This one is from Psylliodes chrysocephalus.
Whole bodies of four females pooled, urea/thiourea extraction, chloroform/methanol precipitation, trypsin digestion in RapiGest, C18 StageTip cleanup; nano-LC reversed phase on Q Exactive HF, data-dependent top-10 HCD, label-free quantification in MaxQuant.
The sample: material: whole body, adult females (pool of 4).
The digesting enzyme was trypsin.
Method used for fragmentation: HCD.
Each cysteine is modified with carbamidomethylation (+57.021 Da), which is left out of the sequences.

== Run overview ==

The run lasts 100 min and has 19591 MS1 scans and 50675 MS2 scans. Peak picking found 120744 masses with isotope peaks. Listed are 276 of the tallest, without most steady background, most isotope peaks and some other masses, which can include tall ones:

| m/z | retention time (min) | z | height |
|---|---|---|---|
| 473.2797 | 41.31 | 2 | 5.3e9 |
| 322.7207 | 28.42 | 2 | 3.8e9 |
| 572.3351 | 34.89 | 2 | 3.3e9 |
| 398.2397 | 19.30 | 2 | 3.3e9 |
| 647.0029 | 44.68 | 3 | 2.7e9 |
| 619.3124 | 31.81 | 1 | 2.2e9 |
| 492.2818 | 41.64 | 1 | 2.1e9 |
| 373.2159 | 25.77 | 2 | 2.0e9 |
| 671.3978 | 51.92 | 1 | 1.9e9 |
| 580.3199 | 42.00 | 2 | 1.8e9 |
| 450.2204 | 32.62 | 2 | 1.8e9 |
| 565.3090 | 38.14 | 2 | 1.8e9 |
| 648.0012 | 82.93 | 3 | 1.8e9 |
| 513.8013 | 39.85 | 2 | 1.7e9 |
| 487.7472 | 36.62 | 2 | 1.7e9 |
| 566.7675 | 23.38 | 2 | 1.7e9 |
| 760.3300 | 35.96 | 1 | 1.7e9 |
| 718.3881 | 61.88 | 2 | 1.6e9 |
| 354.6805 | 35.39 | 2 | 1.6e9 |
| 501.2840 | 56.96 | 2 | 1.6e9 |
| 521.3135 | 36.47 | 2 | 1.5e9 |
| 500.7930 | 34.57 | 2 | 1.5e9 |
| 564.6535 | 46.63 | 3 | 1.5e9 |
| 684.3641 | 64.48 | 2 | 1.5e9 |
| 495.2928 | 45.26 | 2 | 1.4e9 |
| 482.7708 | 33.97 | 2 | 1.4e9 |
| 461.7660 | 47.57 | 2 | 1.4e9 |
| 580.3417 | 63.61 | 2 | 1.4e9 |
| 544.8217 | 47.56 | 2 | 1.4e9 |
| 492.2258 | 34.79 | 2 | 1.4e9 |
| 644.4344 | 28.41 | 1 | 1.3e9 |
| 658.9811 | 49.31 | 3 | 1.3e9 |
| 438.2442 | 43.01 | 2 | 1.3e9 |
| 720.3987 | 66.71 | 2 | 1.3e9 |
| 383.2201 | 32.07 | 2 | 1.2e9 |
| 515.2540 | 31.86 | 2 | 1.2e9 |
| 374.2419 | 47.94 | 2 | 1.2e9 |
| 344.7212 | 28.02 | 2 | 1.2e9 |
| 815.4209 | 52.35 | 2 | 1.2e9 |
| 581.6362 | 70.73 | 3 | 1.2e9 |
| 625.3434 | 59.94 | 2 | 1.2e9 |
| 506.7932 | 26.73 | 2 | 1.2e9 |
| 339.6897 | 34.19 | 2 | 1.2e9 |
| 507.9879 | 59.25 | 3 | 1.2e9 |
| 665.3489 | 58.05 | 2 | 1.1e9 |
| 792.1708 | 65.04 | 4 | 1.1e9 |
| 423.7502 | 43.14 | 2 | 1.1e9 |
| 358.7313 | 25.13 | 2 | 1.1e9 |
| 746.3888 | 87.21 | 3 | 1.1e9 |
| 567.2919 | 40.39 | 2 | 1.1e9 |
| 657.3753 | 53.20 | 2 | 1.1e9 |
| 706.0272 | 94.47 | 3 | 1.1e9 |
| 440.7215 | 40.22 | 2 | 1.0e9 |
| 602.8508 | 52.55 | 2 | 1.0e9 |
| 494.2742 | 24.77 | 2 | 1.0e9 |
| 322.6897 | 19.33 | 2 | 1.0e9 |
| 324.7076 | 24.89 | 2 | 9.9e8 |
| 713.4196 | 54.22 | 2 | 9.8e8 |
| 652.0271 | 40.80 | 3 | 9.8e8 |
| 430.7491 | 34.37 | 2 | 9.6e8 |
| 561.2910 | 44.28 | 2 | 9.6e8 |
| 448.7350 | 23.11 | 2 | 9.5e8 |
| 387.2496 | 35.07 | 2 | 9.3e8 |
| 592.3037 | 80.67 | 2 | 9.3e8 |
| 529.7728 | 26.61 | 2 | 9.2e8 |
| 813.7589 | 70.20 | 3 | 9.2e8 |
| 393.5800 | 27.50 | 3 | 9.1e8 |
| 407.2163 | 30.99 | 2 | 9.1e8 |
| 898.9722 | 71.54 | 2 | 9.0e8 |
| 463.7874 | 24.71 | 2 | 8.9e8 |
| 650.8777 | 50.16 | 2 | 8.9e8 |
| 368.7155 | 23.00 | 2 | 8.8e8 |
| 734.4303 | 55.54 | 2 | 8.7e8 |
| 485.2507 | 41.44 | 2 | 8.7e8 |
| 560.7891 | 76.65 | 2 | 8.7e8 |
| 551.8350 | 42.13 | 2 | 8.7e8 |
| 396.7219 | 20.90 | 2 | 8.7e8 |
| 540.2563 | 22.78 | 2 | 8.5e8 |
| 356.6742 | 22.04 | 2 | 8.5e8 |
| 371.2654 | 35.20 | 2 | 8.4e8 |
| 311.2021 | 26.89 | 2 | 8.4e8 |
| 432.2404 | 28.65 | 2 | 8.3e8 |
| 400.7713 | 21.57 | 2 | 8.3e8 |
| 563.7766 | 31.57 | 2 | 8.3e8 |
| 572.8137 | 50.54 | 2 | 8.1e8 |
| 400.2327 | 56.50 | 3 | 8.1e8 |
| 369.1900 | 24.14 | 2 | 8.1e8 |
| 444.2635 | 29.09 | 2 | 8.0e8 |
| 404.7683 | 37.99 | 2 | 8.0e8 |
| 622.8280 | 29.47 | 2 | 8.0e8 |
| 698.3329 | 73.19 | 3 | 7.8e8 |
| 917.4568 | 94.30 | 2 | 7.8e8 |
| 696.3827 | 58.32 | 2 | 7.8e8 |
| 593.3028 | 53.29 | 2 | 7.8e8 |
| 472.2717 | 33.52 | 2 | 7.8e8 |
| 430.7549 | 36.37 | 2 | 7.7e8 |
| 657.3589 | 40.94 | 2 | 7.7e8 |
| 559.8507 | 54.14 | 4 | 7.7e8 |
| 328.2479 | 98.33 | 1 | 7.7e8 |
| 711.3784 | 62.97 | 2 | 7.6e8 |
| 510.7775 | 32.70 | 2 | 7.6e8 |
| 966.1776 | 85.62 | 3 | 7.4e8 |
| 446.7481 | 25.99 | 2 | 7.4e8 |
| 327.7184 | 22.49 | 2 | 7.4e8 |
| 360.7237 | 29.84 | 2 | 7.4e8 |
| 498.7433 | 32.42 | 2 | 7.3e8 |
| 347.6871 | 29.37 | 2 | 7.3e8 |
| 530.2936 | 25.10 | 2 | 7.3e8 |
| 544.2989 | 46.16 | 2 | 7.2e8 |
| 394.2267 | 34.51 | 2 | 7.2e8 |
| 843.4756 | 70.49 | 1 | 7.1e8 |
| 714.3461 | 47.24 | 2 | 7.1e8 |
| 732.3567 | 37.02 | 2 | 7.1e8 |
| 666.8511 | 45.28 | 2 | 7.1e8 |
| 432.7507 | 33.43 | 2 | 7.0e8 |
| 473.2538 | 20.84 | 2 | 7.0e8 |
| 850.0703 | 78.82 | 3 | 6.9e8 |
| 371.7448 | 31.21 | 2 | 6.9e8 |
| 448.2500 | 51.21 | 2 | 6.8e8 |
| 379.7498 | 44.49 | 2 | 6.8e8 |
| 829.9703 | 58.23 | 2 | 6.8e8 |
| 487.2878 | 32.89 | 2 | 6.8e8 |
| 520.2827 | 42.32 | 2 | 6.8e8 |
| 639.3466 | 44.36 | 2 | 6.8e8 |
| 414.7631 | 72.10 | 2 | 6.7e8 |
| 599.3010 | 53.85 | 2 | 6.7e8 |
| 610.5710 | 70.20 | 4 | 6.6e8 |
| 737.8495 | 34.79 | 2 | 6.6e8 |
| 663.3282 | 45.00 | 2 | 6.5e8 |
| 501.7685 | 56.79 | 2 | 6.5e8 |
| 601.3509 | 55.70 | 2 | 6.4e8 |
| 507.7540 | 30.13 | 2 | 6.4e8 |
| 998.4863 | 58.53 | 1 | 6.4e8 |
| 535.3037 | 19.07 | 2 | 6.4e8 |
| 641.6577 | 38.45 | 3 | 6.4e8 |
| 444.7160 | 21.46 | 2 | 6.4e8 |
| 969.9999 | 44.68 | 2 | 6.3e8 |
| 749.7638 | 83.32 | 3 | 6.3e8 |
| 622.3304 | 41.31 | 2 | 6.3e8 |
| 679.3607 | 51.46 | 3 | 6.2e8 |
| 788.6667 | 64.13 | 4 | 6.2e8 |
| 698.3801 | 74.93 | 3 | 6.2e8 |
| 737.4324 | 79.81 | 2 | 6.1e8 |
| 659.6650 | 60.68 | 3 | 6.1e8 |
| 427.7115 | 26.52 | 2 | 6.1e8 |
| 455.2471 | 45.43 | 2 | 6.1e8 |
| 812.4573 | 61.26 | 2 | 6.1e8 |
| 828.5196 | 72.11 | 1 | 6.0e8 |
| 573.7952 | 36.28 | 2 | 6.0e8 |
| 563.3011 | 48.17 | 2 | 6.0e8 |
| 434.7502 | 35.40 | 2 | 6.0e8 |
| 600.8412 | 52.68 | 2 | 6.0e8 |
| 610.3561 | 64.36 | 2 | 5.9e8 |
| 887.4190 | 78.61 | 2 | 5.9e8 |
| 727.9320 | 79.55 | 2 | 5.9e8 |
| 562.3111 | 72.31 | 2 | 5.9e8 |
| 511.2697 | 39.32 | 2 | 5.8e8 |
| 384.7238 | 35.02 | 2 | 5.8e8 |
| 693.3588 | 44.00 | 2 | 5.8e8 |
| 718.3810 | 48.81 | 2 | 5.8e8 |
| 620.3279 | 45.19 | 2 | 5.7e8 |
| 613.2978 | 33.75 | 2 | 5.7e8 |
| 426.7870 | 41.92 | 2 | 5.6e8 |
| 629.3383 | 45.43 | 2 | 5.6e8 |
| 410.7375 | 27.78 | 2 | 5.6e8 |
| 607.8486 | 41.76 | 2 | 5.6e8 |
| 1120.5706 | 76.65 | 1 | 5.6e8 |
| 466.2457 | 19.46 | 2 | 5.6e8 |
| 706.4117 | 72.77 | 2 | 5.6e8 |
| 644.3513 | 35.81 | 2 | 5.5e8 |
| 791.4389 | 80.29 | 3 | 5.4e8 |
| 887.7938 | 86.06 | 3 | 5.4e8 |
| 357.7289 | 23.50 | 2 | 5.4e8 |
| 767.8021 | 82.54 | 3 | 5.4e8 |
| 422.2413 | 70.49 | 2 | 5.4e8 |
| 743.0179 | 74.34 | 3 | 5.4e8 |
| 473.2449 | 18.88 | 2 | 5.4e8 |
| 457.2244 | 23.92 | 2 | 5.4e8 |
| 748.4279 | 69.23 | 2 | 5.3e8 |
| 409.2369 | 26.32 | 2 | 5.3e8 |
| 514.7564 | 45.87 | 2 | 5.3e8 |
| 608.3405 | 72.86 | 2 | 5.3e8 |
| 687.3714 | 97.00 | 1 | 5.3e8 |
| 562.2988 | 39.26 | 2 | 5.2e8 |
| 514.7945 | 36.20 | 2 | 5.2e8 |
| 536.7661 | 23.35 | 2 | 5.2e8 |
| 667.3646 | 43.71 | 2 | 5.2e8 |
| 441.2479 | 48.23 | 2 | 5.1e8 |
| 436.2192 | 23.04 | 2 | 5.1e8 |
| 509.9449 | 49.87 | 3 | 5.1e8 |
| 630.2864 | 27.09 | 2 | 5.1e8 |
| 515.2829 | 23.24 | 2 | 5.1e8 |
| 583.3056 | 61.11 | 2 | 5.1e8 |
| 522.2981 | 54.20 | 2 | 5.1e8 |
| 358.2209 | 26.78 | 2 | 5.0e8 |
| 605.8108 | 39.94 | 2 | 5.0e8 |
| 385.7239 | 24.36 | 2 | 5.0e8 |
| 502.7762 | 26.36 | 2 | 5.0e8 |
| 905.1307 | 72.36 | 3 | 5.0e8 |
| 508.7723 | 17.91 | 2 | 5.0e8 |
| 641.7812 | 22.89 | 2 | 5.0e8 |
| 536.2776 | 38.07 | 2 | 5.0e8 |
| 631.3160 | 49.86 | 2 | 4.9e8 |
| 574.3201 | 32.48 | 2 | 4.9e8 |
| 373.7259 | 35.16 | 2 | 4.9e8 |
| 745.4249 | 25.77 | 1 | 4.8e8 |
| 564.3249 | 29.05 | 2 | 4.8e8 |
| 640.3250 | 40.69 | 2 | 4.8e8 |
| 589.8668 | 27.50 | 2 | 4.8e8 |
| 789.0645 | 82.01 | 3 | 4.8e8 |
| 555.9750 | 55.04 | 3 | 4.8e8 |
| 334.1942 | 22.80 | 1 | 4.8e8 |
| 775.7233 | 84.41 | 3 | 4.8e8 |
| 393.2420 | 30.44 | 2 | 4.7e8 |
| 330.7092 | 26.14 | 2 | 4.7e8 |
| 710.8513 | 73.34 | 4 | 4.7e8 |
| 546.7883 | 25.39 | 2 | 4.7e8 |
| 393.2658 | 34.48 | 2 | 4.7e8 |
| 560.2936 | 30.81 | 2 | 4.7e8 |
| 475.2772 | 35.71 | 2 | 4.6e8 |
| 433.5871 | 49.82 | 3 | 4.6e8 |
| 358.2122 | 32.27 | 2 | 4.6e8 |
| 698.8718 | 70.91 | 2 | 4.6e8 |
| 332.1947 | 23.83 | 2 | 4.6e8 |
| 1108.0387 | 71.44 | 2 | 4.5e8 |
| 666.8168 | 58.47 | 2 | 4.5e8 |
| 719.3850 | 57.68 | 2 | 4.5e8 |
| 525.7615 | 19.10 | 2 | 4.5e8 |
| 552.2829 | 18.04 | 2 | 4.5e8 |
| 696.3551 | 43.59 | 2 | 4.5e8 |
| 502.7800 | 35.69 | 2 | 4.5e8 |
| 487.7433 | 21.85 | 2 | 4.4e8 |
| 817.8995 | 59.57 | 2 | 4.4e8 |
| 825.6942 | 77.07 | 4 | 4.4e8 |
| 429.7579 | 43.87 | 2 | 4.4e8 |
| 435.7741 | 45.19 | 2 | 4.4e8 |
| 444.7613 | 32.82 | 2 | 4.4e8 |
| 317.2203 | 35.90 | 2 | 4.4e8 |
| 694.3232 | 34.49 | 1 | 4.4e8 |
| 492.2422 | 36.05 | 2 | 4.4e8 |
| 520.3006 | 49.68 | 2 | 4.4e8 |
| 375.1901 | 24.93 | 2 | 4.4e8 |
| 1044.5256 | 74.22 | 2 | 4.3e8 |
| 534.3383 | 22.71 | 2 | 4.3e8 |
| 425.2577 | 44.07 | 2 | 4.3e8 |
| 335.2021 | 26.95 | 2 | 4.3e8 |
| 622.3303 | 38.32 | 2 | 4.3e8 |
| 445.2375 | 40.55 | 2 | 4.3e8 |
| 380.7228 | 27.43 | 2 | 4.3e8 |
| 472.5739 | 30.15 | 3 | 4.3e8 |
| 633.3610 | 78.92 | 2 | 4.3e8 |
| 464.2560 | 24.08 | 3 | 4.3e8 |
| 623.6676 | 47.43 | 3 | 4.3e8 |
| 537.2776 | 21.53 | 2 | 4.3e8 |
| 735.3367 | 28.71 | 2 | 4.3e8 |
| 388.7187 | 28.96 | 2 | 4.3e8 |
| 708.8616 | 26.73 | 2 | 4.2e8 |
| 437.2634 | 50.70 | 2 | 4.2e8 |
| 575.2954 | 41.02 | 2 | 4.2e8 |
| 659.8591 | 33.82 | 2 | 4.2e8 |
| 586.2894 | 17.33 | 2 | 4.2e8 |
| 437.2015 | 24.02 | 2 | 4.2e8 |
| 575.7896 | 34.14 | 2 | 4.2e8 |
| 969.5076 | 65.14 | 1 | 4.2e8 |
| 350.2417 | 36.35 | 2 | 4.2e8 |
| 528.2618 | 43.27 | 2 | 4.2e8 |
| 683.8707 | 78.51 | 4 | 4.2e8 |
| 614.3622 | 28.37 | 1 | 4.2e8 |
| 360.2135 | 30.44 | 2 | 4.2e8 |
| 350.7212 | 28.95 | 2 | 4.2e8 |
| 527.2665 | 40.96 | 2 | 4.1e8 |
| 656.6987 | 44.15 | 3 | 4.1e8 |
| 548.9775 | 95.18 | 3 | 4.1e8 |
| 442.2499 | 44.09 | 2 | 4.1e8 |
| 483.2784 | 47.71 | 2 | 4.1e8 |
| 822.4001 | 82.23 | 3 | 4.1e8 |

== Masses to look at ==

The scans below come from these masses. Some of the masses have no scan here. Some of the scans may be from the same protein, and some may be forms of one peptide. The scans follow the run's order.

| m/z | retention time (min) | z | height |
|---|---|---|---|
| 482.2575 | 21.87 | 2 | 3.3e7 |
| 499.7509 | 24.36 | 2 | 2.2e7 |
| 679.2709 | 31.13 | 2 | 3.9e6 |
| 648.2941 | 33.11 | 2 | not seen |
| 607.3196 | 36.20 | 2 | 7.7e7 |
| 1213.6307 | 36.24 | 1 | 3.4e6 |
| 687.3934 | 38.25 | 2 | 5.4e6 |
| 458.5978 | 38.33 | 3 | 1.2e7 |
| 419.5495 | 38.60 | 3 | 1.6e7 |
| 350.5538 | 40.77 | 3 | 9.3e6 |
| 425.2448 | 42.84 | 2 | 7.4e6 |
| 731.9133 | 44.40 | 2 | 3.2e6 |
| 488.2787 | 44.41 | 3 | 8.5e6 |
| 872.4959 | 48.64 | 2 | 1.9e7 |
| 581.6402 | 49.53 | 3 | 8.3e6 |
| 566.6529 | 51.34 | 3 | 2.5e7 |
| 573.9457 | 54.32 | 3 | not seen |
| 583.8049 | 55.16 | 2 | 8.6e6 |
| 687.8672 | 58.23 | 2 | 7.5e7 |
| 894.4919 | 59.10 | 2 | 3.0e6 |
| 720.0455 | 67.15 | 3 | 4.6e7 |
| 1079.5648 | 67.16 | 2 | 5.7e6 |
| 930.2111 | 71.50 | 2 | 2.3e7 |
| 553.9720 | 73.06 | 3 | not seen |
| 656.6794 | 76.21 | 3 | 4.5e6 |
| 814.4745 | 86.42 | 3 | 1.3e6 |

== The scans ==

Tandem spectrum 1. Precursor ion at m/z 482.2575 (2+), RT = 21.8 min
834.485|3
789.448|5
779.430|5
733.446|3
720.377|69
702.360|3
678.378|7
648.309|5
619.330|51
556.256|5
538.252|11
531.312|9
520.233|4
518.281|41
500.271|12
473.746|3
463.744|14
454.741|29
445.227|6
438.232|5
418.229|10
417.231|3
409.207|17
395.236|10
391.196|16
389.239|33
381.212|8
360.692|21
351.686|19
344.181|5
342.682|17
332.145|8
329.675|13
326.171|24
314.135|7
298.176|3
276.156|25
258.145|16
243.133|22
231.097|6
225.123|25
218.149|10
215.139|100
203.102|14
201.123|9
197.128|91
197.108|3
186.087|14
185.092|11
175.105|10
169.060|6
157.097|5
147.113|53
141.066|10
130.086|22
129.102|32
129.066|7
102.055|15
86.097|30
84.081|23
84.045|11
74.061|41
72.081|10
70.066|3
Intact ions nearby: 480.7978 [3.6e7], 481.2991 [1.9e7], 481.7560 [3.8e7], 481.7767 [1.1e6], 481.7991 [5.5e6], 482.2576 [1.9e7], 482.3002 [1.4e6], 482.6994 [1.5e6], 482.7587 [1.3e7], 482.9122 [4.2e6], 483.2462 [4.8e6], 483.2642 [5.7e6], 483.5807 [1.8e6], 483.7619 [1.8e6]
Ranking: {"ELTTELEK as its M+1 isotope": "99%"}
Assigned peaks: 74.061: imm. T, 84.045: imm. E-H2O, 84.081: imm. K-NH3, 86.097: imm. L/I, 102.055: a1, 129.102: y1-H2O, 130.086: y1-NH3, 147.113: y1, 185.092: internal-TT-H2O, 203.102: internal-TT, 215.139: a2, 225.123: b2-H2O, 231.097: internal-TE, 243.133: b2, 258.145: y2-H2O, 276.156: y2, 314.135: internal-TTE-H2O, 326.171: b3-H2O, 332.145: internal-TTE, 344.181: b3, 351.686: y6-H2O²⁺, 360.692: y6²⁺, 389.239: y3, 417.231: y7²⁺, 445.227: b4, 500.271: y4-H2O, 518.281: y4, 556.256: b5-H2O, 619.330: y5, 702.360: y6-H2O, 720.377: y6

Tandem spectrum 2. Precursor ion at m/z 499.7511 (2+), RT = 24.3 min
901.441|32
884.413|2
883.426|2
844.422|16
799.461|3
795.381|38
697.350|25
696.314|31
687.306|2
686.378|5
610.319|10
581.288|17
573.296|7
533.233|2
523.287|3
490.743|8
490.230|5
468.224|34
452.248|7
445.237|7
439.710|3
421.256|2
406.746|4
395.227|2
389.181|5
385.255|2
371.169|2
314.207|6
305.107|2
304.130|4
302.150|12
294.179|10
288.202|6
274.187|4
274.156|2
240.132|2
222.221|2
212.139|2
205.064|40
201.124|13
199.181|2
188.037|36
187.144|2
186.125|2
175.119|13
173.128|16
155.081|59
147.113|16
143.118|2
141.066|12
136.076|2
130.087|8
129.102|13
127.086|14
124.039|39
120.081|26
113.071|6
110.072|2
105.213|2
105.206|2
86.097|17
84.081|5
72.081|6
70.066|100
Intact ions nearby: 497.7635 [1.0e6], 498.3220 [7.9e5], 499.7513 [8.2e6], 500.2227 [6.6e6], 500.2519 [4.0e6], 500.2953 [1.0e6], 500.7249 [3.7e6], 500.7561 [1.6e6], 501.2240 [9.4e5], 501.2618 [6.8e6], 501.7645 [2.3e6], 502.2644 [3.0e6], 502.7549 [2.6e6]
Ranking: {"PGFSSAGTFK": "99%"}
Assigned peaks: 70.066: imm. P, 84.081: imm. K-NH3, 120.081: imm. F, 127.086: a2, 129.102: y1-H2O, 130.087: y1-NH3, 147.113: y1, 155.081: b2, 274.156: a3, 294.179: y2, 302.150: b3, 371.169: b4-H2O, 389.181: b4, 395.227: y3, 452.248: y4, 490.743: precursor-H2O²⁺, 523.287: y5, 610.319: y6, 687.306: b8-H2O, 697.350: y7, 844.422: y8, 883.426: y9-H2O, 884.413: y9-NH3, 901.441: y9
Likely co-fragmented peptide: GM[Oxidation]VDCFVR (2+, m/z 500.22): 175.119: y1, 205.064: b2, 274.187: y2, 304.130: b3, 421.256: y3, 581.288: y4, 696.314: y5, 795.381: y6

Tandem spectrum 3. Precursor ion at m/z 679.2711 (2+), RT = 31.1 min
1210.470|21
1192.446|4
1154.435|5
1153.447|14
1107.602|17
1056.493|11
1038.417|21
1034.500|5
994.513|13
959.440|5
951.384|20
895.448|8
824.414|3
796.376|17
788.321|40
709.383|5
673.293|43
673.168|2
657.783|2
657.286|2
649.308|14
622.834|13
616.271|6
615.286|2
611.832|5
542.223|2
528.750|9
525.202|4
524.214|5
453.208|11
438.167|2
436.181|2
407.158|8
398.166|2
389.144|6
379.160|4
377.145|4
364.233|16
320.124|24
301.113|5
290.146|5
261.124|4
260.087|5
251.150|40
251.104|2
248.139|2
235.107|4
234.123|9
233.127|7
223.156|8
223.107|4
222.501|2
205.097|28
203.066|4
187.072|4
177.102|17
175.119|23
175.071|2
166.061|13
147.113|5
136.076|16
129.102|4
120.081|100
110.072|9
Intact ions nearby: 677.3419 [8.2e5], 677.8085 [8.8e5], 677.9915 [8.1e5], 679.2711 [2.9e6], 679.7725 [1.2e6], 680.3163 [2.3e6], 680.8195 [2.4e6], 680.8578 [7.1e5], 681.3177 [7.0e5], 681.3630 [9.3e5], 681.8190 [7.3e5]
Ranking: {"FGDSYDGYYDR": "99%"}
Assigned peaks: 120.081: imm. F, 136.076: imm. Y, 175.071: internal-DS-CO, 175.119: y1, 177.102: a2, 203.066: internal-DS, 205.097: b2, 223.107: internal-SY-CO, 251.104: internal-SY, 260.087: internal-GDS, 290.146: y2, 320.124: b3, 379.160: a4, 389.144: b4-H2O, 407.158: b4, 436.181: y3-NH3, 453.208: y3, 616.271: y4, 673.293: y5, 788.321: y6, 951.384: y7, 1038.417: y8, 1153.447: y9, 1192.446: y10-H2O, 1210.470: y10

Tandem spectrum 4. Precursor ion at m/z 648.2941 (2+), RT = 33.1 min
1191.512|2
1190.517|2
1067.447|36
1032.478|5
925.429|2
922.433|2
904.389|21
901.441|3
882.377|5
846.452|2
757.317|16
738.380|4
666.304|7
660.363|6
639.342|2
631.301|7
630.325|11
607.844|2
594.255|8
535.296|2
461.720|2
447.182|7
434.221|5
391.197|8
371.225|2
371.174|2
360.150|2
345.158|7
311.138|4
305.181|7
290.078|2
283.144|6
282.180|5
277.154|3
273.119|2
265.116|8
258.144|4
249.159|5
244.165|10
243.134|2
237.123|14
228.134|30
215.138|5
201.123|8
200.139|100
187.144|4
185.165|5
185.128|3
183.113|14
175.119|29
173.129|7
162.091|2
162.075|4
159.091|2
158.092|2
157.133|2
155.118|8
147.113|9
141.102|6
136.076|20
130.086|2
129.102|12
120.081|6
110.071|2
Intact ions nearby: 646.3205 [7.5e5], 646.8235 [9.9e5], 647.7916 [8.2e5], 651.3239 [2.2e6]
Ranking: {"NIYFYCESAK as its M+1 isotope": "99%"}
Assigned peaks: 120.081: imm. F, 129.102: y1-H2O, 130.086: y1-NH3, 136.076: imm. Y, 147.113: y1, 200.139: a2, 201.123: y2-NH3, 228.134: b2, 249.159: internal-IY-CO, 277.154: internal-IY, 283.144: internal-YF-CO, 290.078: internal-CE, 305.181: y3, 311.138: internal-YF, 391.197: b3, 434.221: y4, 594.255: y5, 757.317: y6, 904.389: y7, 1067.447: y8

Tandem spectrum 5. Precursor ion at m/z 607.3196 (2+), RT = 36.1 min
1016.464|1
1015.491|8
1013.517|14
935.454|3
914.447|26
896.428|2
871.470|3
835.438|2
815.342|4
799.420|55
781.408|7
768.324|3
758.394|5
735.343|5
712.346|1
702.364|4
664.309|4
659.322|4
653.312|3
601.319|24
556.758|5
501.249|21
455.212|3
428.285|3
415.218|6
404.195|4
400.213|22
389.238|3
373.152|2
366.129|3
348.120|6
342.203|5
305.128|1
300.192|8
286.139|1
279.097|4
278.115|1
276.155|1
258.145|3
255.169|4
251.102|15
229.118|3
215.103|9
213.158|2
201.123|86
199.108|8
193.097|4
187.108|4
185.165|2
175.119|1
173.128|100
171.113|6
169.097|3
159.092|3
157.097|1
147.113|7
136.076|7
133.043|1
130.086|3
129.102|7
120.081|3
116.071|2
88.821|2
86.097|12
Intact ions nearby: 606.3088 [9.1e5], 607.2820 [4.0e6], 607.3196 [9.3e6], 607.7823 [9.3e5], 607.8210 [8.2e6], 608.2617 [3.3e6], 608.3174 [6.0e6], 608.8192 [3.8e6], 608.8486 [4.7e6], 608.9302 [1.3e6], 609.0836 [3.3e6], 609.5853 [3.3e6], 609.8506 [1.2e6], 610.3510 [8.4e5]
Ranking: {"SLVDPTPDLEK": "99%"}
Assigned peaks: 86.097: imm. L/I, 129.102: y1-H2O, 130.086: y1-NH3, 147.113: y1, 171.113: internal-PT-CO, 173.128: a2, 185.165: internal-LV-CO, 187.108: internal-VD-CO, 199.108: internal-PT, 201.123: b2, 213.158: internal-LV, 215.103: internal-VD, 229.118: internal-DL, 258.145: y2-H2O, 276.155: y2, 300.192: b3, 389.238: y3, 400.213: y7²⁺, 415.218: b4, 455.212: internal-PDLE, 601.319: y5, 653.312: internal-PTPDLE, 702.364: y6, 781.408: y7-H2O, 799.420: y7, 896.428: y8-H2O, 914.447: y8, 1013.517: y9
Likely co-fragmented peptide: DYSLAYPPCK (2+, m/z 607.28): 279.097: b2, 366.129: b3, 404.195: y3, 501.249: y4, 664.309: y5

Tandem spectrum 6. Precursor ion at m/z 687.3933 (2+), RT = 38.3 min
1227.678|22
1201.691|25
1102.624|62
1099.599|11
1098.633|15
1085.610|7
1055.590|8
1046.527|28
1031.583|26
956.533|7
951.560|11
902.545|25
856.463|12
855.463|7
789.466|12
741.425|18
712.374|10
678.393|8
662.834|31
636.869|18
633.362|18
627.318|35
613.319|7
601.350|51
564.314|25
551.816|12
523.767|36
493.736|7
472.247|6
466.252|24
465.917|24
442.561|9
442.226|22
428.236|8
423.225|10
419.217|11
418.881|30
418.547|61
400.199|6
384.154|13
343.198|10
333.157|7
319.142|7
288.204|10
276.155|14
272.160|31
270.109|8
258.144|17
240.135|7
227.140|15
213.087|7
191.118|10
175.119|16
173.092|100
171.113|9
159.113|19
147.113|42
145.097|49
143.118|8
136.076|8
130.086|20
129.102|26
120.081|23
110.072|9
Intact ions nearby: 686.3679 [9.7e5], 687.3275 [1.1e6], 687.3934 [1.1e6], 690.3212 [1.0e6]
Ranking: {"TAVAELRPLFEK": "99%"}
Assigned peaks: 120.081: imm. F, 129.102: y1-H2O, 130.086: y1-NH3, 143.118: internal-AV-CO, 145.097: a2, 147.113: y1, 171.113: internal-AV, 173.092: b2, 258.144: y2-H2O, 272.160: b3, 276.155: y2, 343.198: b4, 423.225: y3, 551.816: y9²⁺, 601.350: y10²⁺, 633.362: y5, 636.869: y11²⁺, 678.393: precursor-H2O²⁺, 741.425: b7, 789.466: y6, 902.545: y7, 951.560: b9, 1031.583: y8, 1098.633: b10, 1102.624: y9, 1201.691: y10, 1227.678: b11

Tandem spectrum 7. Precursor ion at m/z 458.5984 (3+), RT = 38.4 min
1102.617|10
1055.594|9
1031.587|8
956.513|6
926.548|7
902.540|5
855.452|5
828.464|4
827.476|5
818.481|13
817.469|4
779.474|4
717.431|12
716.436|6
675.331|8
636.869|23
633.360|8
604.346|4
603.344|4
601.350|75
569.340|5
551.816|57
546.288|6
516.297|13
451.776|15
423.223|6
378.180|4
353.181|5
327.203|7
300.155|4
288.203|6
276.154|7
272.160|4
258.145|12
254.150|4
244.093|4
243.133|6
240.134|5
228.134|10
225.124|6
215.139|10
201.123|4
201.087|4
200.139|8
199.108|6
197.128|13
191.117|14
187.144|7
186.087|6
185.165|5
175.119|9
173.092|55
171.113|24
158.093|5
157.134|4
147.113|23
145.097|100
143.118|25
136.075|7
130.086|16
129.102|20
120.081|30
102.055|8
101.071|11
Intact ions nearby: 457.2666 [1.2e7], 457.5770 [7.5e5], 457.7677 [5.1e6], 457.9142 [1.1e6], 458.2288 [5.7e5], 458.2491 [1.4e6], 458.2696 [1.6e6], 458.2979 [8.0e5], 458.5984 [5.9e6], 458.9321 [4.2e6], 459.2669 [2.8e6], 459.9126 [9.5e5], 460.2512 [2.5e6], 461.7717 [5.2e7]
The same neutral mass as scan 6, at another charge and at about the same time. The peaks in common include scan 6's y3, y5, y7, y8, y9, y9²⁺, y10²⁺ and y11²⁺.
Ranking: {"TAVAELRPLFEK": "99%"}
Assigned peaks: 102.055: imm. E, 120.081: imm. F, 129.102: y1-H2O, 130.086: y1-NH3, 143.118: internal-AV-CO, 145.097: a2, 147.113: y1, 171.113: internal-AV, 173.092: b2, 201.087: internal-AE, 215.139: internal-EL-CO, 225.124: internal-EL-H2O, 243.133: internal-EL, 254.150: b3-H2O, 258.145: y2-H2O, 272.160: b3, 276.154: y2, 300.155: internal-VAE, 423.223: y3, 451.776: y7²⁺, 516.297: y8²⁺, 551.816: y9²⁺, 601.350: y10²⁺, 633.360: y5, 636.869: y11²⁺, 902.540: y7, 1031.587: y8, 1102.617: y9

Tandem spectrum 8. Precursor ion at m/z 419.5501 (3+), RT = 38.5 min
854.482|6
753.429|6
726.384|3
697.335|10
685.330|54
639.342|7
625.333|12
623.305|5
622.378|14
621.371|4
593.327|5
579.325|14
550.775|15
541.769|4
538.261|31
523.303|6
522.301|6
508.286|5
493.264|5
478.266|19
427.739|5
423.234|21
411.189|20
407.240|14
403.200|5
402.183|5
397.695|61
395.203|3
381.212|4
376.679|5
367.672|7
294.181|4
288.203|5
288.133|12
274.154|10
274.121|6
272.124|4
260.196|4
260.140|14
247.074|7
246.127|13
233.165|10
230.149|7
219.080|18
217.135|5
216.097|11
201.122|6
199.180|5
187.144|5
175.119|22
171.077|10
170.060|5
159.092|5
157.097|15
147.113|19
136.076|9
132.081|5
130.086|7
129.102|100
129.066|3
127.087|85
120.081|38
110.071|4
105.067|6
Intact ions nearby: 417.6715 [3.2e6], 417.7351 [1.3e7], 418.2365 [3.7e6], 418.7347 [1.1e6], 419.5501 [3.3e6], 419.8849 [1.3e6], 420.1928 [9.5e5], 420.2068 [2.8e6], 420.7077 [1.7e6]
Ranking: {"GVDMTKFPSFK": "99%"}
Assigned peaks: 120.081: imm. F, 129.102: a2, 130.086: y1-NH3, 147.113: y1, 157.097: b2, 272.124: b3, 294.181: y2, 381.212: y3, 427.739: y7²⁺, 478.266: y4, 493.264: y8²⁺, 541.769: y9-H2O²⁺, 550.775: y9²⁺, 625.333: y5, 753.429: y6, 854.482: y7

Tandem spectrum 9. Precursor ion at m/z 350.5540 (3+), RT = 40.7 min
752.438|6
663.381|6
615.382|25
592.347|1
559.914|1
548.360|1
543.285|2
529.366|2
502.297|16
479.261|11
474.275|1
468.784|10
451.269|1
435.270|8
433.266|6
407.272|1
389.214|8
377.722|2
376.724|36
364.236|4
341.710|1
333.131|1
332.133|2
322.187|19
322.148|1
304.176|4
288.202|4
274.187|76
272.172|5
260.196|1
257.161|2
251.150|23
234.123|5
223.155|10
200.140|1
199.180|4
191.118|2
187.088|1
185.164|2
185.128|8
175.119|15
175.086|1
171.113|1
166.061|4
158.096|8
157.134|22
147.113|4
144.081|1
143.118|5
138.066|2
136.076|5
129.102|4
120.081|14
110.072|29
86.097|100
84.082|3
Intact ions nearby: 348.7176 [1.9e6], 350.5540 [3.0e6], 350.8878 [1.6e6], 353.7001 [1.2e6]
Ranking: {"LALHILDVR": "99%"}
Assigned peaks: 86.097: imm. L/I, 110.072: imm. H, 157.134: a2, 175.119: y1, 185.128: b2, 223.155: internal-LH-CO, 251.150: internal-LH, 257.161: y2-NH3, 274.187: y2, 322.187: internal-ALH, 364.236: internal-LHI, 376.724: y6²⁺, 389.214: y3, 433.266: y7²⁺, 435.270: b4, 468.784: y8²⁺, 479.261: internal-HILD, 502.297: y4, 548.360: b5, 615.382: y5, 752.438: y6

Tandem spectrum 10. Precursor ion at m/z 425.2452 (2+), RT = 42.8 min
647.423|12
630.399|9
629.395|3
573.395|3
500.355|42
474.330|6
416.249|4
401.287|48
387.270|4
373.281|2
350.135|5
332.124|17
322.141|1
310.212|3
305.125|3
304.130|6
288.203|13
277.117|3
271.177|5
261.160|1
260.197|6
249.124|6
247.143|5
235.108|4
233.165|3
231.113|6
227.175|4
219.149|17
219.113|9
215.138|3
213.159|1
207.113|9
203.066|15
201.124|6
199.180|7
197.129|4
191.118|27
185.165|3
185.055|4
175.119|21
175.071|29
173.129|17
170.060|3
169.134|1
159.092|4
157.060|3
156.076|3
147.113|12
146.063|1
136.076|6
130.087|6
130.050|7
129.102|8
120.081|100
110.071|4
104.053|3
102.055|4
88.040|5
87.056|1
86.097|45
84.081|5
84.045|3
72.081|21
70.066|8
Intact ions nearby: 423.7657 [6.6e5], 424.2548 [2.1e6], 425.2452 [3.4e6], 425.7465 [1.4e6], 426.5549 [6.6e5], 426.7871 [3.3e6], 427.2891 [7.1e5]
Ranking: {"DSFVIIR": "99%"}
Assigned peaks: 72.081: imm. V, 86.097: imm. L/I, 88.040: a1, 120.081: imm. F, 175.071: a2, 175.119: y1, 185.055: b2-H2O, 185.165: internal-VI-CO, 199.180: internal-II-CO, 203.066: b2, 207.113: internal-SF-CO, 213.159: internal-VI, 219.149: internal-FV-CO, 227.175: internal-II, 235.108: internal-SF, 247.143: internal-FV, 271.177: y2-NH3, 288.203: y2, 322.141: a3, 332.124: b3-H2O, 350.135: b3, 401.287: y3, 500.355: y4, 630.399: y5-NH3, 647.423: y5

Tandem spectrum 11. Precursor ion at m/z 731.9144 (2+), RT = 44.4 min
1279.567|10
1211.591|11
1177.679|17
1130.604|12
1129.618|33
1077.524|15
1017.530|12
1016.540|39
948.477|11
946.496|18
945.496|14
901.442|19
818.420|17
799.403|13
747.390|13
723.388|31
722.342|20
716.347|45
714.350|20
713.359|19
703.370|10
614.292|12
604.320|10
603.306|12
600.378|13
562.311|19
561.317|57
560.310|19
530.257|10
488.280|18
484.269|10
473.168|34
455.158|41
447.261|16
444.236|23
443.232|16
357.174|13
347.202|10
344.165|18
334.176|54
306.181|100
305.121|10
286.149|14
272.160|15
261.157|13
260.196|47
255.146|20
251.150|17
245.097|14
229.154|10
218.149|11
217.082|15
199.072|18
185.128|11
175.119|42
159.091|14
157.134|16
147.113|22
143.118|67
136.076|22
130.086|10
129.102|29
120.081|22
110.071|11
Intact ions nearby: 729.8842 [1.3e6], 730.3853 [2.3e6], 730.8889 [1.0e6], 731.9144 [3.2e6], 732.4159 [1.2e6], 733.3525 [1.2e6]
Ranking: {"REPLPPMPSIGLR": "90%"}
Assigned peaks: 175.119: y1, 286.149: b2, 484.269: y9²⁺, 723.388: precursor-NH3²⁺, 1177.679: y11

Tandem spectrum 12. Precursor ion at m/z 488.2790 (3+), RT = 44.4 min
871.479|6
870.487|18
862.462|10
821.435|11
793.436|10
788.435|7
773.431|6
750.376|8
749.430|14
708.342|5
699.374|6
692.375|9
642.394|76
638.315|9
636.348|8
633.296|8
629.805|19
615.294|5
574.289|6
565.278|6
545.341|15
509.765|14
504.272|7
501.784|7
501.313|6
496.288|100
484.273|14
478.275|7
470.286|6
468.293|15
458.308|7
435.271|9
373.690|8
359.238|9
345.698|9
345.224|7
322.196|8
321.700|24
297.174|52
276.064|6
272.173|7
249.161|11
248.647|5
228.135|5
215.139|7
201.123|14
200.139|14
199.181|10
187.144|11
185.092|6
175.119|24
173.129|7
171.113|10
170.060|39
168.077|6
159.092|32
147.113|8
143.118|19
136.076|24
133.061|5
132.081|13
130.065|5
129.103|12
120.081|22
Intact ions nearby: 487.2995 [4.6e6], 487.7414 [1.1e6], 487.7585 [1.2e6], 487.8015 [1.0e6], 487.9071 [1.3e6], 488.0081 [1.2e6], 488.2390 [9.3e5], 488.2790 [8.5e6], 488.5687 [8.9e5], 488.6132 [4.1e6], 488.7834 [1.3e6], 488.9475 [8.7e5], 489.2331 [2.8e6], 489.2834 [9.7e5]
Ranking: {"REPLPPMPSIGLR": "99%"}
Assigned peaks: 143.118: internal-IG-CO, 171.113: internal-IG, 173.129: internal-SI-CO, 175.119: y1, 185.092: internal-PS, 201.123: internal-SI, 248.647: b4²⁺, 297.174: b5²⁺, 321.700: y6²⁺, 345.224: y3, 345.698: b6²⁺, 458.308: y4, 468.293: a4, 478.275: b4-H2O, 484.273: y9²⁺, 496.288: b4, 545.341: y5, 636.348: b12-NH3²⁺, 642.394: y6, 773.431: y7, 793.436: a7, 821.435: b7, 870.487: y8

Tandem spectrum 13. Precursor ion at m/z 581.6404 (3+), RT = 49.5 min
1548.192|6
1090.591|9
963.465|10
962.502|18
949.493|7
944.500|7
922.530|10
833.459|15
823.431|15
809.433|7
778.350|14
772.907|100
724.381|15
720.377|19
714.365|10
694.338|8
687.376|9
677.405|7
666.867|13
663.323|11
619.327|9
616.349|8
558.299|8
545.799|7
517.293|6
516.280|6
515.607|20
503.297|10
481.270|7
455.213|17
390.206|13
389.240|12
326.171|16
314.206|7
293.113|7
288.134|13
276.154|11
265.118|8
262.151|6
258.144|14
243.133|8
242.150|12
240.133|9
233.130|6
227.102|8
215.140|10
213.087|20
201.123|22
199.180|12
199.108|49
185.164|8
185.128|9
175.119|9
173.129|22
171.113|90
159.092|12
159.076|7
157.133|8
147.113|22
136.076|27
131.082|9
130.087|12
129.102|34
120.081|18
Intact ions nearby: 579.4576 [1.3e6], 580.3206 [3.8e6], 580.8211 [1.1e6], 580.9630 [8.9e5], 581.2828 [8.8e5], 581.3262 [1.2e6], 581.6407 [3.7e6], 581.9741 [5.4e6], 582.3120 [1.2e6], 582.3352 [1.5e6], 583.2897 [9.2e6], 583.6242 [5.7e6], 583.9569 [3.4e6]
Ranking: {"PTPDLEKELTTELEK": "99%"}
Assigned peaks: 129.102: y1-H2O, 130.087: y1-NH3, 147.113: y1, 171.113: a2, 199.108: b2, 213.087: internal-PD, 215.140: internal-LT, 243.133: internal-LE, 258.144: y2-H2O, 276.154: y2, 326.171: internal-PDL, 389.240: y3, 455.213: internal-PDLE, 515.607: y13³⁺, 545.799: y9²⁺, 619.327: y5, 666.867: y11²⁺, 720.377: y6, 724.381: y12²⁺, 772.907: y13²⁺, 823.431: y14²⁺, 833.459: y7, 944.500: y8-H2O, 962.502: y8, 1090.591: y9

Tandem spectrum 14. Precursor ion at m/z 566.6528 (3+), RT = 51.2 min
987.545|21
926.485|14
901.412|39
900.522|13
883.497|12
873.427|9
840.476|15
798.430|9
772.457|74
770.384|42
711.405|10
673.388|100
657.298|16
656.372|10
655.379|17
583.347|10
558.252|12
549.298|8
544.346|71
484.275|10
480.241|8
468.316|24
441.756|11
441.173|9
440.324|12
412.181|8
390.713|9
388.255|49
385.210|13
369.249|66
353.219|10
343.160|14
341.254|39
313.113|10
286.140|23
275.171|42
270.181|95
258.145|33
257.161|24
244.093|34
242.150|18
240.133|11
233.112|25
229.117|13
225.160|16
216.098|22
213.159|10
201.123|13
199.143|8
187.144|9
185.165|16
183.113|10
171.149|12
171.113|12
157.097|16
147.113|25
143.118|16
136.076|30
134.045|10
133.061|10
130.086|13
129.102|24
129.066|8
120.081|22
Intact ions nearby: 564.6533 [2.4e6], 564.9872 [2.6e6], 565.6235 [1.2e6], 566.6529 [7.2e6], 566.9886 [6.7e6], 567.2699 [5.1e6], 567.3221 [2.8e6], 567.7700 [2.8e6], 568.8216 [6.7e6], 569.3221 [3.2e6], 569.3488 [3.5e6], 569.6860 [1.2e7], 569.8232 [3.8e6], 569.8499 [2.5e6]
Ranking: no reliable match

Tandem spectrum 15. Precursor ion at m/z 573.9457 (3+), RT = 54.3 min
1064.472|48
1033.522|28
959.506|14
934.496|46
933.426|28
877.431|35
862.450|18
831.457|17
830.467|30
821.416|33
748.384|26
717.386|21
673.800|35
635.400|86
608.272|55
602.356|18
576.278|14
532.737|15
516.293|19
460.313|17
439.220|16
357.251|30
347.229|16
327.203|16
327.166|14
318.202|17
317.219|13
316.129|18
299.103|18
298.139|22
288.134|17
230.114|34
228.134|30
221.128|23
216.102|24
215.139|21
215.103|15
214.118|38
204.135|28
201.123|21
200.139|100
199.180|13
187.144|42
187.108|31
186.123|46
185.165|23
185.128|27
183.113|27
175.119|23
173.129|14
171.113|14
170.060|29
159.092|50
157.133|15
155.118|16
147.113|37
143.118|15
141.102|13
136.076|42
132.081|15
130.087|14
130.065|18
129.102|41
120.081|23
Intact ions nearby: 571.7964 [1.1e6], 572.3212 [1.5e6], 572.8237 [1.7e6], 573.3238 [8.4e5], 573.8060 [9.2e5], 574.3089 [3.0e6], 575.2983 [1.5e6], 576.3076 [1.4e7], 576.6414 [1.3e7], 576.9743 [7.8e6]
Ranking: {"NLDVTIMDIEHYEK": "90%"}
Assigned peaks: 129.102: y1-H2O, 130.065: y2-NH3²⁺, 130.087: y1-NH3, 136.076: imm. Y, 147.113: y1, 200.139: a2, 228.134: b2, 439.220: y3, 532.737: y8²⁺, 576.278: y4, 933.426: y7, 1064.472: y8

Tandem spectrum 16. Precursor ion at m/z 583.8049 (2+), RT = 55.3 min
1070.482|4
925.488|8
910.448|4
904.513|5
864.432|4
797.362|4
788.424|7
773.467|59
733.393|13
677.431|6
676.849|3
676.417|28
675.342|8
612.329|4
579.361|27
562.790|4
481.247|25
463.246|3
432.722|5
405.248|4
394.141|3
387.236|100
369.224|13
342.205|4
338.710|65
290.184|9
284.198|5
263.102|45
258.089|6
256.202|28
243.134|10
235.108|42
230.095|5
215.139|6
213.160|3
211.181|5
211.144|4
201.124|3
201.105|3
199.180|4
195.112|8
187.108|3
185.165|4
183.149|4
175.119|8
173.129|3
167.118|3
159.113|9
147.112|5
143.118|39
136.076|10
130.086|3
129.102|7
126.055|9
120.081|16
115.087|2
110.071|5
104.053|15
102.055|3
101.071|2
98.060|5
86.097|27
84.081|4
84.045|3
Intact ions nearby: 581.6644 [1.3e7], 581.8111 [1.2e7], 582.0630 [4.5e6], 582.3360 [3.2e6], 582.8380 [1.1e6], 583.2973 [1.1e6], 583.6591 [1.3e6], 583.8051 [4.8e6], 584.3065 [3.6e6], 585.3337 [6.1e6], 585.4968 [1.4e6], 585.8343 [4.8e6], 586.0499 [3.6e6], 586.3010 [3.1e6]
Ranking: {"DFMPPPLPPR": "99%"}
Assigned peaks: 86.097: imm. L/I, 104.053: imm. M, 120.081: imm. F, 167.118: internal-PP-CO, 175.119: y1, 183.149: internal-PL-CO, 195.112: internal-PP, 211.144: internal-PL, 235.108: a2, 263.102: b2, 290.184: y5²⁺, 338.710: y6²⁺, 369.224: y3, 387.236: y7²⁺, 394.141: b3, 405.248: internal-PPPL, 579.361: y5, 676.417: y6, 773.467: y7, 904.513: y8

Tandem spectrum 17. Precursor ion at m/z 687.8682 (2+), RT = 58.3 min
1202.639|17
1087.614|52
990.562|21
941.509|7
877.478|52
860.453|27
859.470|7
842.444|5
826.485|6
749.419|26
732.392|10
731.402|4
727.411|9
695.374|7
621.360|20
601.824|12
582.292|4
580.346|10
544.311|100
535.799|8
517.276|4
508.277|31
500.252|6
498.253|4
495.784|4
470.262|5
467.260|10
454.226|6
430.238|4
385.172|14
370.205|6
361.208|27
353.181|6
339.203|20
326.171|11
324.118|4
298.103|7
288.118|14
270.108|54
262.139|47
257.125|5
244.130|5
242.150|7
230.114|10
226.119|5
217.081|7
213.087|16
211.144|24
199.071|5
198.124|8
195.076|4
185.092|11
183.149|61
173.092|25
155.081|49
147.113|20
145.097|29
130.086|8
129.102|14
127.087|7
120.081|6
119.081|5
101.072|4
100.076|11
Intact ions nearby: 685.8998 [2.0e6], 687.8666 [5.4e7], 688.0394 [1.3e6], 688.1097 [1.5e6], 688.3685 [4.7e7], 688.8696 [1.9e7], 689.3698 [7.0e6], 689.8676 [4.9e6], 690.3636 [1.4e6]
Ranking: {"ATDPIQQLFVDK": "99%"}
Assigned peaks: 101.072: imm. Q, 120.081: imm. F, 129.102: y1-H2O, 130.086: y1-NH3, 145.097: a2, 147.113: y1, 155.081: b2-H2O, 173.092: b2, 183.149: internal-PI-CO, 185.092: internal-DP-CO, 199.071: internal-TD-H2O, 211.144: internal-PI, 213.087: internal-DP, 217.081: internal-TD, 242.150: internal-IQ, 244.130: y2-H2O, 257.125: internal-QQ, 262.139: y2, 270.108: b3-H2O, 288.118: b3, 326.171: internal-DPI, 339.203: internal-PIQ, 361.208: y3, 370.205: internal-IQQ, 385.172: b4, 430.238: y7-H2O²⁺, 454.226: internal-DPIQ, 467.260: internal-PIQQ, 470.262: a5, 495.784: y8²⁺, 498.253: b5, 508.277: y4, 517.276: internal-QQLF, 535.799: y9-NH3²⁺, 544.311: y9²⁺, 580.346: internal-PIQQL, 601.824: y10²⁺, 621.360: y5, 727.411: internal-PIQQLF, 731.402: y6-H2O, 732.392: y6-NH3, 749.419: y6, 859.470: y7-H2O, 860.453: y7-NH3, 877.478: y7, 990.562: y8, 1087.614: y9, 1202.639: y10

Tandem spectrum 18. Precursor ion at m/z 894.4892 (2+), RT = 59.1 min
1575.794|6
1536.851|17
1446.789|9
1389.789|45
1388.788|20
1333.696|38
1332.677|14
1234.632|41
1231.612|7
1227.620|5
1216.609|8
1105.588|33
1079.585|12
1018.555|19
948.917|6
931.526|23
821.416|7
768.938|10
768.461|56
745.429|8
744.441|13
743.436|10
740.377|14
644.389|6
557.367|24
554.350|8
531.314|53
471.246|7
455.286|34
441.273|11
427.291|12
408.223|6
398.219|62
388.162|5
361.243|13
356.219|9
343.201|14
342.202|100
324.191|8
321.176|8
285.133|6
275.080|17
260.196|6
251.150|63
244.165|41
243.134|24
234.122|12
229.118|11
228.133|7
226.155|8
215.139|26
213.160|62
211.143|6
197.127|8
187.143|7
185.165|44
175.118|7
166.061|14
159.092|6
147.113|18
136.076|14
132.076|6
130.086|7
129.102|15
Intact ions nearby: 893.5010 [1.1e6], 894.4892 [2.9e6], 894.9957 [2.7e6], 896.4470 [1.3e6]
Ranking: {"VLEIVESSYPNPVTIK": "99%"}
Assigned peaks: 129.102: y1-H2O, 130.086: y1-NH3, 136.076: imm. Y, 147.113: y1, 185.165: a2, 187.143: internal-TI-CO, 197.127: internal-PV, 213.160: b2, 215.139: internal-TI, 229.118: internal-VE, 243.134: internal-LE, 260.196: y2, 324.191: b3-H2O, 342.202: b3, 356.219: internal-LEI, 361.243: y3, 408.223: internal-PNPV, 427.291: a4, 455.286: b4, 471.246: internal-EIVE, 554.350: b5, 557.367: y5, 768.461: y7, 931.526: y8, 1018.555: y9, 1105.588: y10, 1216.609: y11-H2O, 1231.612: b11, 1234.632: y11, 1333.696: y12, 1446.789: y13

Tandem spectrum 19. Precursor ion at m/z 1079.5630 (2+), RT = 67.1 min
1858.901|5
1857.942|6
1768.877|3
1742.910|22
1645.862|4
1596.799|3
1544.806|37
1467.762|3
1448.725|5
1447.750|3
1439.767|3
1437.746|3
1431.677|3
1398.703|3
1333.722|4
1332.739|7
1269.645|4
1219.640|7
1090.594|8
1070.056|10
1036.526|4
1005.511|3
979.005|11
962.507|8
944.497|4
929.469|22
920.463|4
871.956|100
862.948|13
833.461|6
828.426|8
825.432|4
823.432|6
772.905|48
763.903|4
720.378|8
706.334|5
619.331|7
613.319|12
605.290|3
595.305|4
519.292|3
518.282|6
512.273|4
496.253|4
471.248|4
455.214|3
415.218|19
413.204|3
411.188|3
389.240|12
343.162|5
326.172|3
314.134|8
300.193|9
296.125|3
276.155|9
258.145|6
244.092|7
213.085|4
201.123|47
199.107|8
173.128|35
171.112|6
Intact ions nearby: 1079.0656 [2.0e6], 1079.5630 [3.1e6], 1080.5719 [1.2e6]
Ranking: {"SLVDPTPDLEKELTTELEK as its M+1 isotope": "99%"}
Assigned peaks: 171.112: internal-PT-CO, 173.128: a2, 199.107: internal-PT, 201.123: b2, 213.085: internal-DP, 258.145: y2-H2O, 276.155: y2, 296.125: internal-DPT-H2O, 300.193: b3, 314.134: internal-DPT, 326.172: internal-PDL, 389.240: y3, 411.188: internal-DPTP, 413.204: internal-VDPT, 415.218: b4, 455.214: internal-PDLE, 512.273: b5, 518.282: y4, 595.305: b6-H2O, 613.319: b6, 619.331: y5, 720.378: y6, 763.903: y13-H2O²⁺, 772.905: y13²⁺, 823.432: y14²⁺, 833.461: y7, 862.948: y15-H2O²⁺, 871.956: y15²⁺, 929.469: y16²⁺, 944.497: y8-H2O, 962.507: y8, 979.005: y17²⁺, 1070.056: precursor-H2O²⁺, 1090.594: y9, 1219.640: y10, 1437.746: b13, 1447.750: y12, 1544.806: y13, 1645.862: y14, 1742.910: y15, 1768.877: b16, 1857.942: y16

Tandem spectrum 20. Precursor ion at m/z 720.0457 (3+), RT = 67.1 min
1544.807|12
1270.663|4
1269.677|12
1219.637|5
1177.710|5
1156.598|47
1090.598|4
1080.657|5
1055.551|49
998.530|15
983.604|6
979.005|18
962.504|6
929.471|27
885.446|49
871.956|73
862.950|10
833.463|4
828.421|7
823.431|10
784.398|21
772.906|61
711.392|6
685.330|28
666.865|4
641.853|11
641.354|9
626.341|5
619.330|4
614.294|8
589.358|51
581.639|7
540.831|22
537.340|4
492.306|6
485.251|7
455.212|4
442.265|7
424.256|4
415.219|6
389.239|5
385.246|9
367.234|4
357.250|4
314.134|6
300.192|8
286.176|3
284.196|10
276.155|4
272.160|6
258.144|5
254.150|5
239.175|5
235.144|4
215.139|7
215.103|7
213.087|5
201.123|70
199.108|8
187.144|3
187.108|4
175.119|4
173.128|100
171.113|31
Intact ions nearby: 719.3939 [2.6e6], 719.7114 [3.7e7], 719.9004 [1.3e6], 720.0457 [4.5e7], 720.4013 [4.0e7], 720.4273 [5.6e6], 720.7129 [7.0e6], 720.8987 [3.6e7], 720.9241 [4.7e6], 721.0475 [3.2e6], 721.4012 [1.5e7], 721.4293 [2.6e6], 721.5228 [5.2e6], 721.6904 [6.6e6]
Ranking: {"SLVDPTPDLEKELTTELEK as its M+1 isotope": "99%"}
Assigned peaks: 171.113: internal-PT-CO, 173.128: a2, 187.108: internal-VD-CO, 187.144: internal-LT-CO, 199.108: internal-PT, 201.123: b2, 213.087: internal-DP, 215.103: internal-VD, 215.139: internal-LT, 258.144: y2-H2O, 276.155: y2, 300.192: b3, 314.134: internal-DPT, 389.239: y3, 415.219: b4, 455.212: internal-PDLE, 619.330: y5, 666.865: y11²⁺, 772.906: y13²⁺, 823.431: y14²⁺, 833.463: y7, 862.950: y15-H2O²⁺, 871.956: y15²⁺, 929.471: y16²⁺, 962.504: y8, 979.005: y17²⁺, 1090.598: y9, 1219.637: y10, 1544.807: y13

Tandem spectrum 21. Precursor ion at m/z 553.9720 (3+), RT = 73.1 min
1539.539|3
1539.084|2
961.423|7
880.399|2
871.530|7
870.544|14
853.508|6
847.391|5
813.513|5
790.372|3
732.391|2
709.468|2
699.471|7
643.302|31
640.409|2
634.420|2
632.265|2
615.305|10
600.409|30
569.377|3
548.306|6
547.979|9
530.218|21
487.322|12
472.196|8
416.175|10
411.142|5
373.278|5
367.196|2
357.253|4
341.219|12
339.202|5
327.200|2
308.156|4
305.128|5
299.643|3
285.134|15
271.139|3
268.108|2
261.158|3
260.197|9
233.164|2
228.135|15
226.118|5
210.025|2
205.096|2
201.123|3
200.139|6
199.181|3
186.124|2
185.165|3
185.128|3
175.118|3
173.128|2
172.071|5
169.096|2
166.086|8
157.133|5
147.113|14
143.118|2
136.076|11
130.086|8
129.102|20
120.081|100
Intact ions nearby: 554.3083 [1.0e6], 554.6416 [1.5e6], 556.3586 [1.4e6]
Ranking: {"FHMNIFGNVINILK": "99%"}
Assigned peaks: 120.081: imm. F, 129.102: y1-H2O, 130.086: y1-NH3, 147.113: y1, 172.071: internal-GN, 200.139: internal-NI-CO, 205.096: internal-FG, 228.135: internal-NI, 233.164: internal-IF-CO, 260.197: y2, 261.158: internal-IF, 271.139: internal-GNV, 285.134: b2, 327.200: internal-NVI, 341.219: internal-INI, 373.278: y3, 416.175: b3, 487.322: y4, 530.218: b4, 548.306: precursor-NH3³⁺, 600.409: y5, 615.305: a5, 643.302: b5, 699.471: y6, 790.372: b6, 813.513: y7, 847.391: b7, 853.508: y8-NH3, 870.544: y8, 961.423: b8

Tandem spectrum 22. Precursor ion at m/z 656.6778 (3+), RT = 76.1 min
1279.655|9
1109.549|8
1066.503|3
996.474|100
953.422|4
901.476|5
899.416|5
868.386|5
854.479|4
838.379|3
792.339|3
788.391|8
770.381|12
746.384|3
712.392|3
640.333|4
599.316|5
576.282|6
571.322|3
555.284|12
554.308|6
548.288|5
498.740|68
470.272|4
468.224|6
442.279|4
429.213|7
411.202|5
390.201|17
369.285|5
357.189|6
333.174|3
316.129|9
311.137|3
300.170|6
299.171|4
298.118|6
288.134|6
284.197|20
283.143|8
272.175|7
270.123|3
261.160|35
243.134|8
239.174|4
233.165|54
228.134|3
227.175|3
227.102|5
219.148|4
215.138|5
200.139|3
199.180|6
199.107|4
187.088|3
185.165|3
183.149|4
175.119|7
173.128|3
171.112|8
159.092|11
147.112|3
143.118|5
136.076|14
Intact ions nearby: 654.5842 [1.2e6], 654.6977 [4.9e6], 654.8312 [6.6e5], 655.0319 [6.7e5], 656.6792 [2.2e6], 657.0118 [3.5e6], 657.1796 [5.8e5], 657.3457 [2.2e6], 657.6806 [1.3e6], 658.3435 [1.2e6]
Ranking: {"FLEWLGLIPESEHLER": "99%"}
Assigned peaks: 143.118: internal-LG-CO, 159.092: imm. W, 171.112: internal-LG, 175.119: y1, 199.107: internal-PE-CO, 199.180: internal-LI-CO, 215.138: internal-LE-CO, 227.102: internal-PE, 227.175: internal-LI, 233.165: a2, 243.134: internal-LE, 261.160: b2, 272.175: internal-WL-CO, 284.197: internal-LGL, 288.134: internal-EW-CO, 298.118: internal-EW-H2O, 300.170: internal-WL, 316.129: internal-EW, 333.174: y5-H2O²⁺, 357.189: internal-WLG, 390.201: b3, 411.202: internal-LEW-H2O, 429.213: internal-LEW, 498.740: y8²⁺, 548.288: a4, 554.308: y4, 555.284: y9²⁺, 576.282: b4, 640.333: y11²⁺, 746.384: b6, 770.381: y6, 899.416: y7, 996.474: y8, 1109.549: y9, 1279.655: y11

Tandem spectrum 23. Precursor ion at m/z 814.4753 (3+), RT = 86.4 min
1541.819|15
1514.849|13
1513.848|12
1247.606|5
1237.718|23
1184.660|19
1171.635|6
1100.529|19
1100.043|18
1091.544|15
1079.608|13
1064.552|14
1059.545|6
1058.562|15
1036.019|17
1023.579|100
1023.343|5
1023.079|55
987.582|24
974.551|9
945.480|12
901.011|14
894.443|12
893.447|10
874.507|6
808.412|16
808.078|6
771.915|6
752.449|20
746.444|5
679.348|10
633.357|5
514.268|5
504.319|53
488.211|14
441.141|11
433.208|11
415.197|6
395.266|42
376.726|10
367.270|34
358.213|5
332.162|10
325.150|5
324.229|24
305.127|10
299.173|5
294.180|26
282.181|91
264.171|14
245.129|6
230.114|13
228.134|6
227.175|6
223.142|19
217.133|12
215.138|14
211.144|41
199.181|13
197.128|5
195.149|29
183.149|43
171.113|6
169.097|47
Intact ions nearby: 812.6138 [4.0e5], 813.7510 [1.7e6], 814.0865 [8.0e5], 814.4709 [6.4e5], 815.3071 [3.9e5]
Ranking: {"APILPFSTVYLHIIQLEPLFK as its M+2 isotope": "99%"}
Assigned peaks: 169.097: b2, 264.171: b3-H2O, 282.181: b3, 294.180: y2, 324.229: internal-PIL, 332.162: internal-PFS, 358.213: internal-LPF, 367.270: a4, 395.266: b4, 433.208: internal-PFST, 504.319: y4, 633.357: y5, 746.444: y6, 874.507: y7, 901.011: y15²⁺, 974.551: y16²⁺, 987.582: y8, 1023.079: y17²⁺, 1023.579: y17²⁺ isotope, 1079.608: y18²⁺, 1184.660: b11-H2O, 1237.718: y10, 1513.848: y12, 1514.849: y12 isotope

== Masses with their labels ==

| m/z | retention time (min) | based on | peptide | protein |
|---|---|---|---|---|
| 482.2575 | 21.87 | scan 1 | ELTTELEK as its M+1 isotope | ATP synthase-coupling factor 6, mitochondrial (A0A9P0G6J9) |
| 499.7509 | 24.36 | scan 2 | PGFSSAGTFK | RNA-binding protein lark (A0A9P0GBQ2) |
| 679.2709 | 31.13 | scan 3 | FGDSYDGYYDR | RNA-binding protein lark (A0A9P0GBQ2) |
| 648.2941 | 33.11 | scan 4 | NIYFYCESAK as its M+1 isotope | Winged helix-turn-helix domain-containing protein (A0A9P0GDE2) |
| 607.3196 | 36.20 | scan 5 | SLVDPTPDLEK | ATP synthase-coupling factor 6, mitochondrial (A0A9P0G6J9) |
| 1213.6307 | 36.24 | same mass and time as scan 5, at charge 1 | SLVDPTPDLEK | ATP synthase-coupling factor 6, mitochondrial (A0A9P0G6J9) |
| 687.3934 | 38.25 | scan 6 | TAVAELRPLFEK | RNA-binding protein lark (A0A9P0GBQ2) |
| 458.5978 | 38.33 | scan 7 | TAVAELRPLFEK | RNA-binding protein lark (A0A9P0GBQ2) |
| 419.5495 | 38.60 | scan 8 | GVDMTKFPSFK | ATP synthase-coupling factor 6, mitochondrial (A0A9P0G6J9) |
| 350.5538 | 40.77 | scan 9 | LALHILDVR | ribonuclease III (A0A9P0D668) |
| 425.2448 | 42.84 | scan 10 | DSFVIIR | Winged helix-turn-helix domain-containing protein (A0A9P0GDE2) |
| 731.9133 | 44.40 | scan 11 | REPLPPMPSIGLR | RNA-binding protein lark (A0A9P0GBQ2) |
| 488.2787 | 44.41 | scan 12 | REPLPPMPSIGLR | RNA-binding protein lark (A0A9P0GBQ2) |
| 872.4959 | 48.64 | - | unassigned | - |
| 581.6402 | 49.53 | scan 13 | PTPDLEKELTTELEK | ATP synthase-coupling factor 6, mitochondrial (A0A9P0G6J9) |
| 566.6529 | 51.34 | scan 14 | unassigned | - |
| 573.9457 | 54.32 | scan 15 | NLDVTIMDIEHYEK | ribonuclease III (A0A9P0D668) |
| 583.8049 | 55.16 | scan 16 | DFMPPPLPPR | RNA-binding protein lark (A0A9P0GBQ2) |
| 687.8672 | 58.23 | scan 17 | ATDPIQQLFVDK | ATP synthase-coupling factor 6, mitochondrial (A0A9P0G6J9) |
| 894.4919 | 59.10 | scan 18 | VLEIVESSYPNPVTIK | Winged helix-turn-helix domain-containing protein (A0A9P0GDE2) |
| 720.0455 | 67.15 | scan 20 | SLVDPTPDLEKELTTELEK as its M+1 isotope | ATP synthase-coupling factor 6, mitochondrial (A0A9P0G6J9) |
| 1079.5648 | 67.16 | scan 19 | SLVDPTPDLEKELTTELEK as its M+1 isotope | ATP synthase-coupling factor 6, mitochondrial (A0A9P0G6J9) |
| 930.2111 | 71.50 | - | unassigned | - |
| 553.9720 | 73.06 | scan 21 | FHMNIFGNVINILK | ribonuclease III (A0A9P0D668) |
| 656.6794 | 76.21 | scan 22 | FLEWLGLIPESEHLER | ribonuclease III (A0A9P0D668) |
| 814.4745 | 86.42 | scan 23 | APILPFSTVYLHIIQLEPLFK as its M+2 isotope | ribonuclease III (A0A9P0D668) |

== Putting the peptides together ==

- Scans 1, 5, 8, 13, 17, 19 and 20: 6 peptides of ATP synthase-coupling factor 6, mitochondrial (PSYICH_LOCUS1437, A0A9P0G6J9). These scans cover residues 33-44, 57-75 and 85-95 of its 108 residues.
- Scans 2, 3, 6, 7, 11, 12 and 16: 5 peptides of RNA-binding protein lark (PSYICH_LOCUS10622, A0A9P0GBQ2). These scans cover residues 2-11, 21-32, 227-237 and 268-290 of its 362 residues.
- Scans 4, 10 and 18: 3 peptides of Winged helix-turn-helix domain-containing protein (PSYICH_LOCUS12359, A0A9P0GDE2). These scans cover residues 185-200, 376-385 and 534-540 of its 575 residues.
- Scans 9, 15, 21, 22 and 23: 5 peptides of ribonuclease III (PSYICH_LOCUS11024, A0A9P0D668). These scans cover residues 689-709, 777-790, 1068-1081, 1319-1334 and 1605-1613 of its 1615 residues.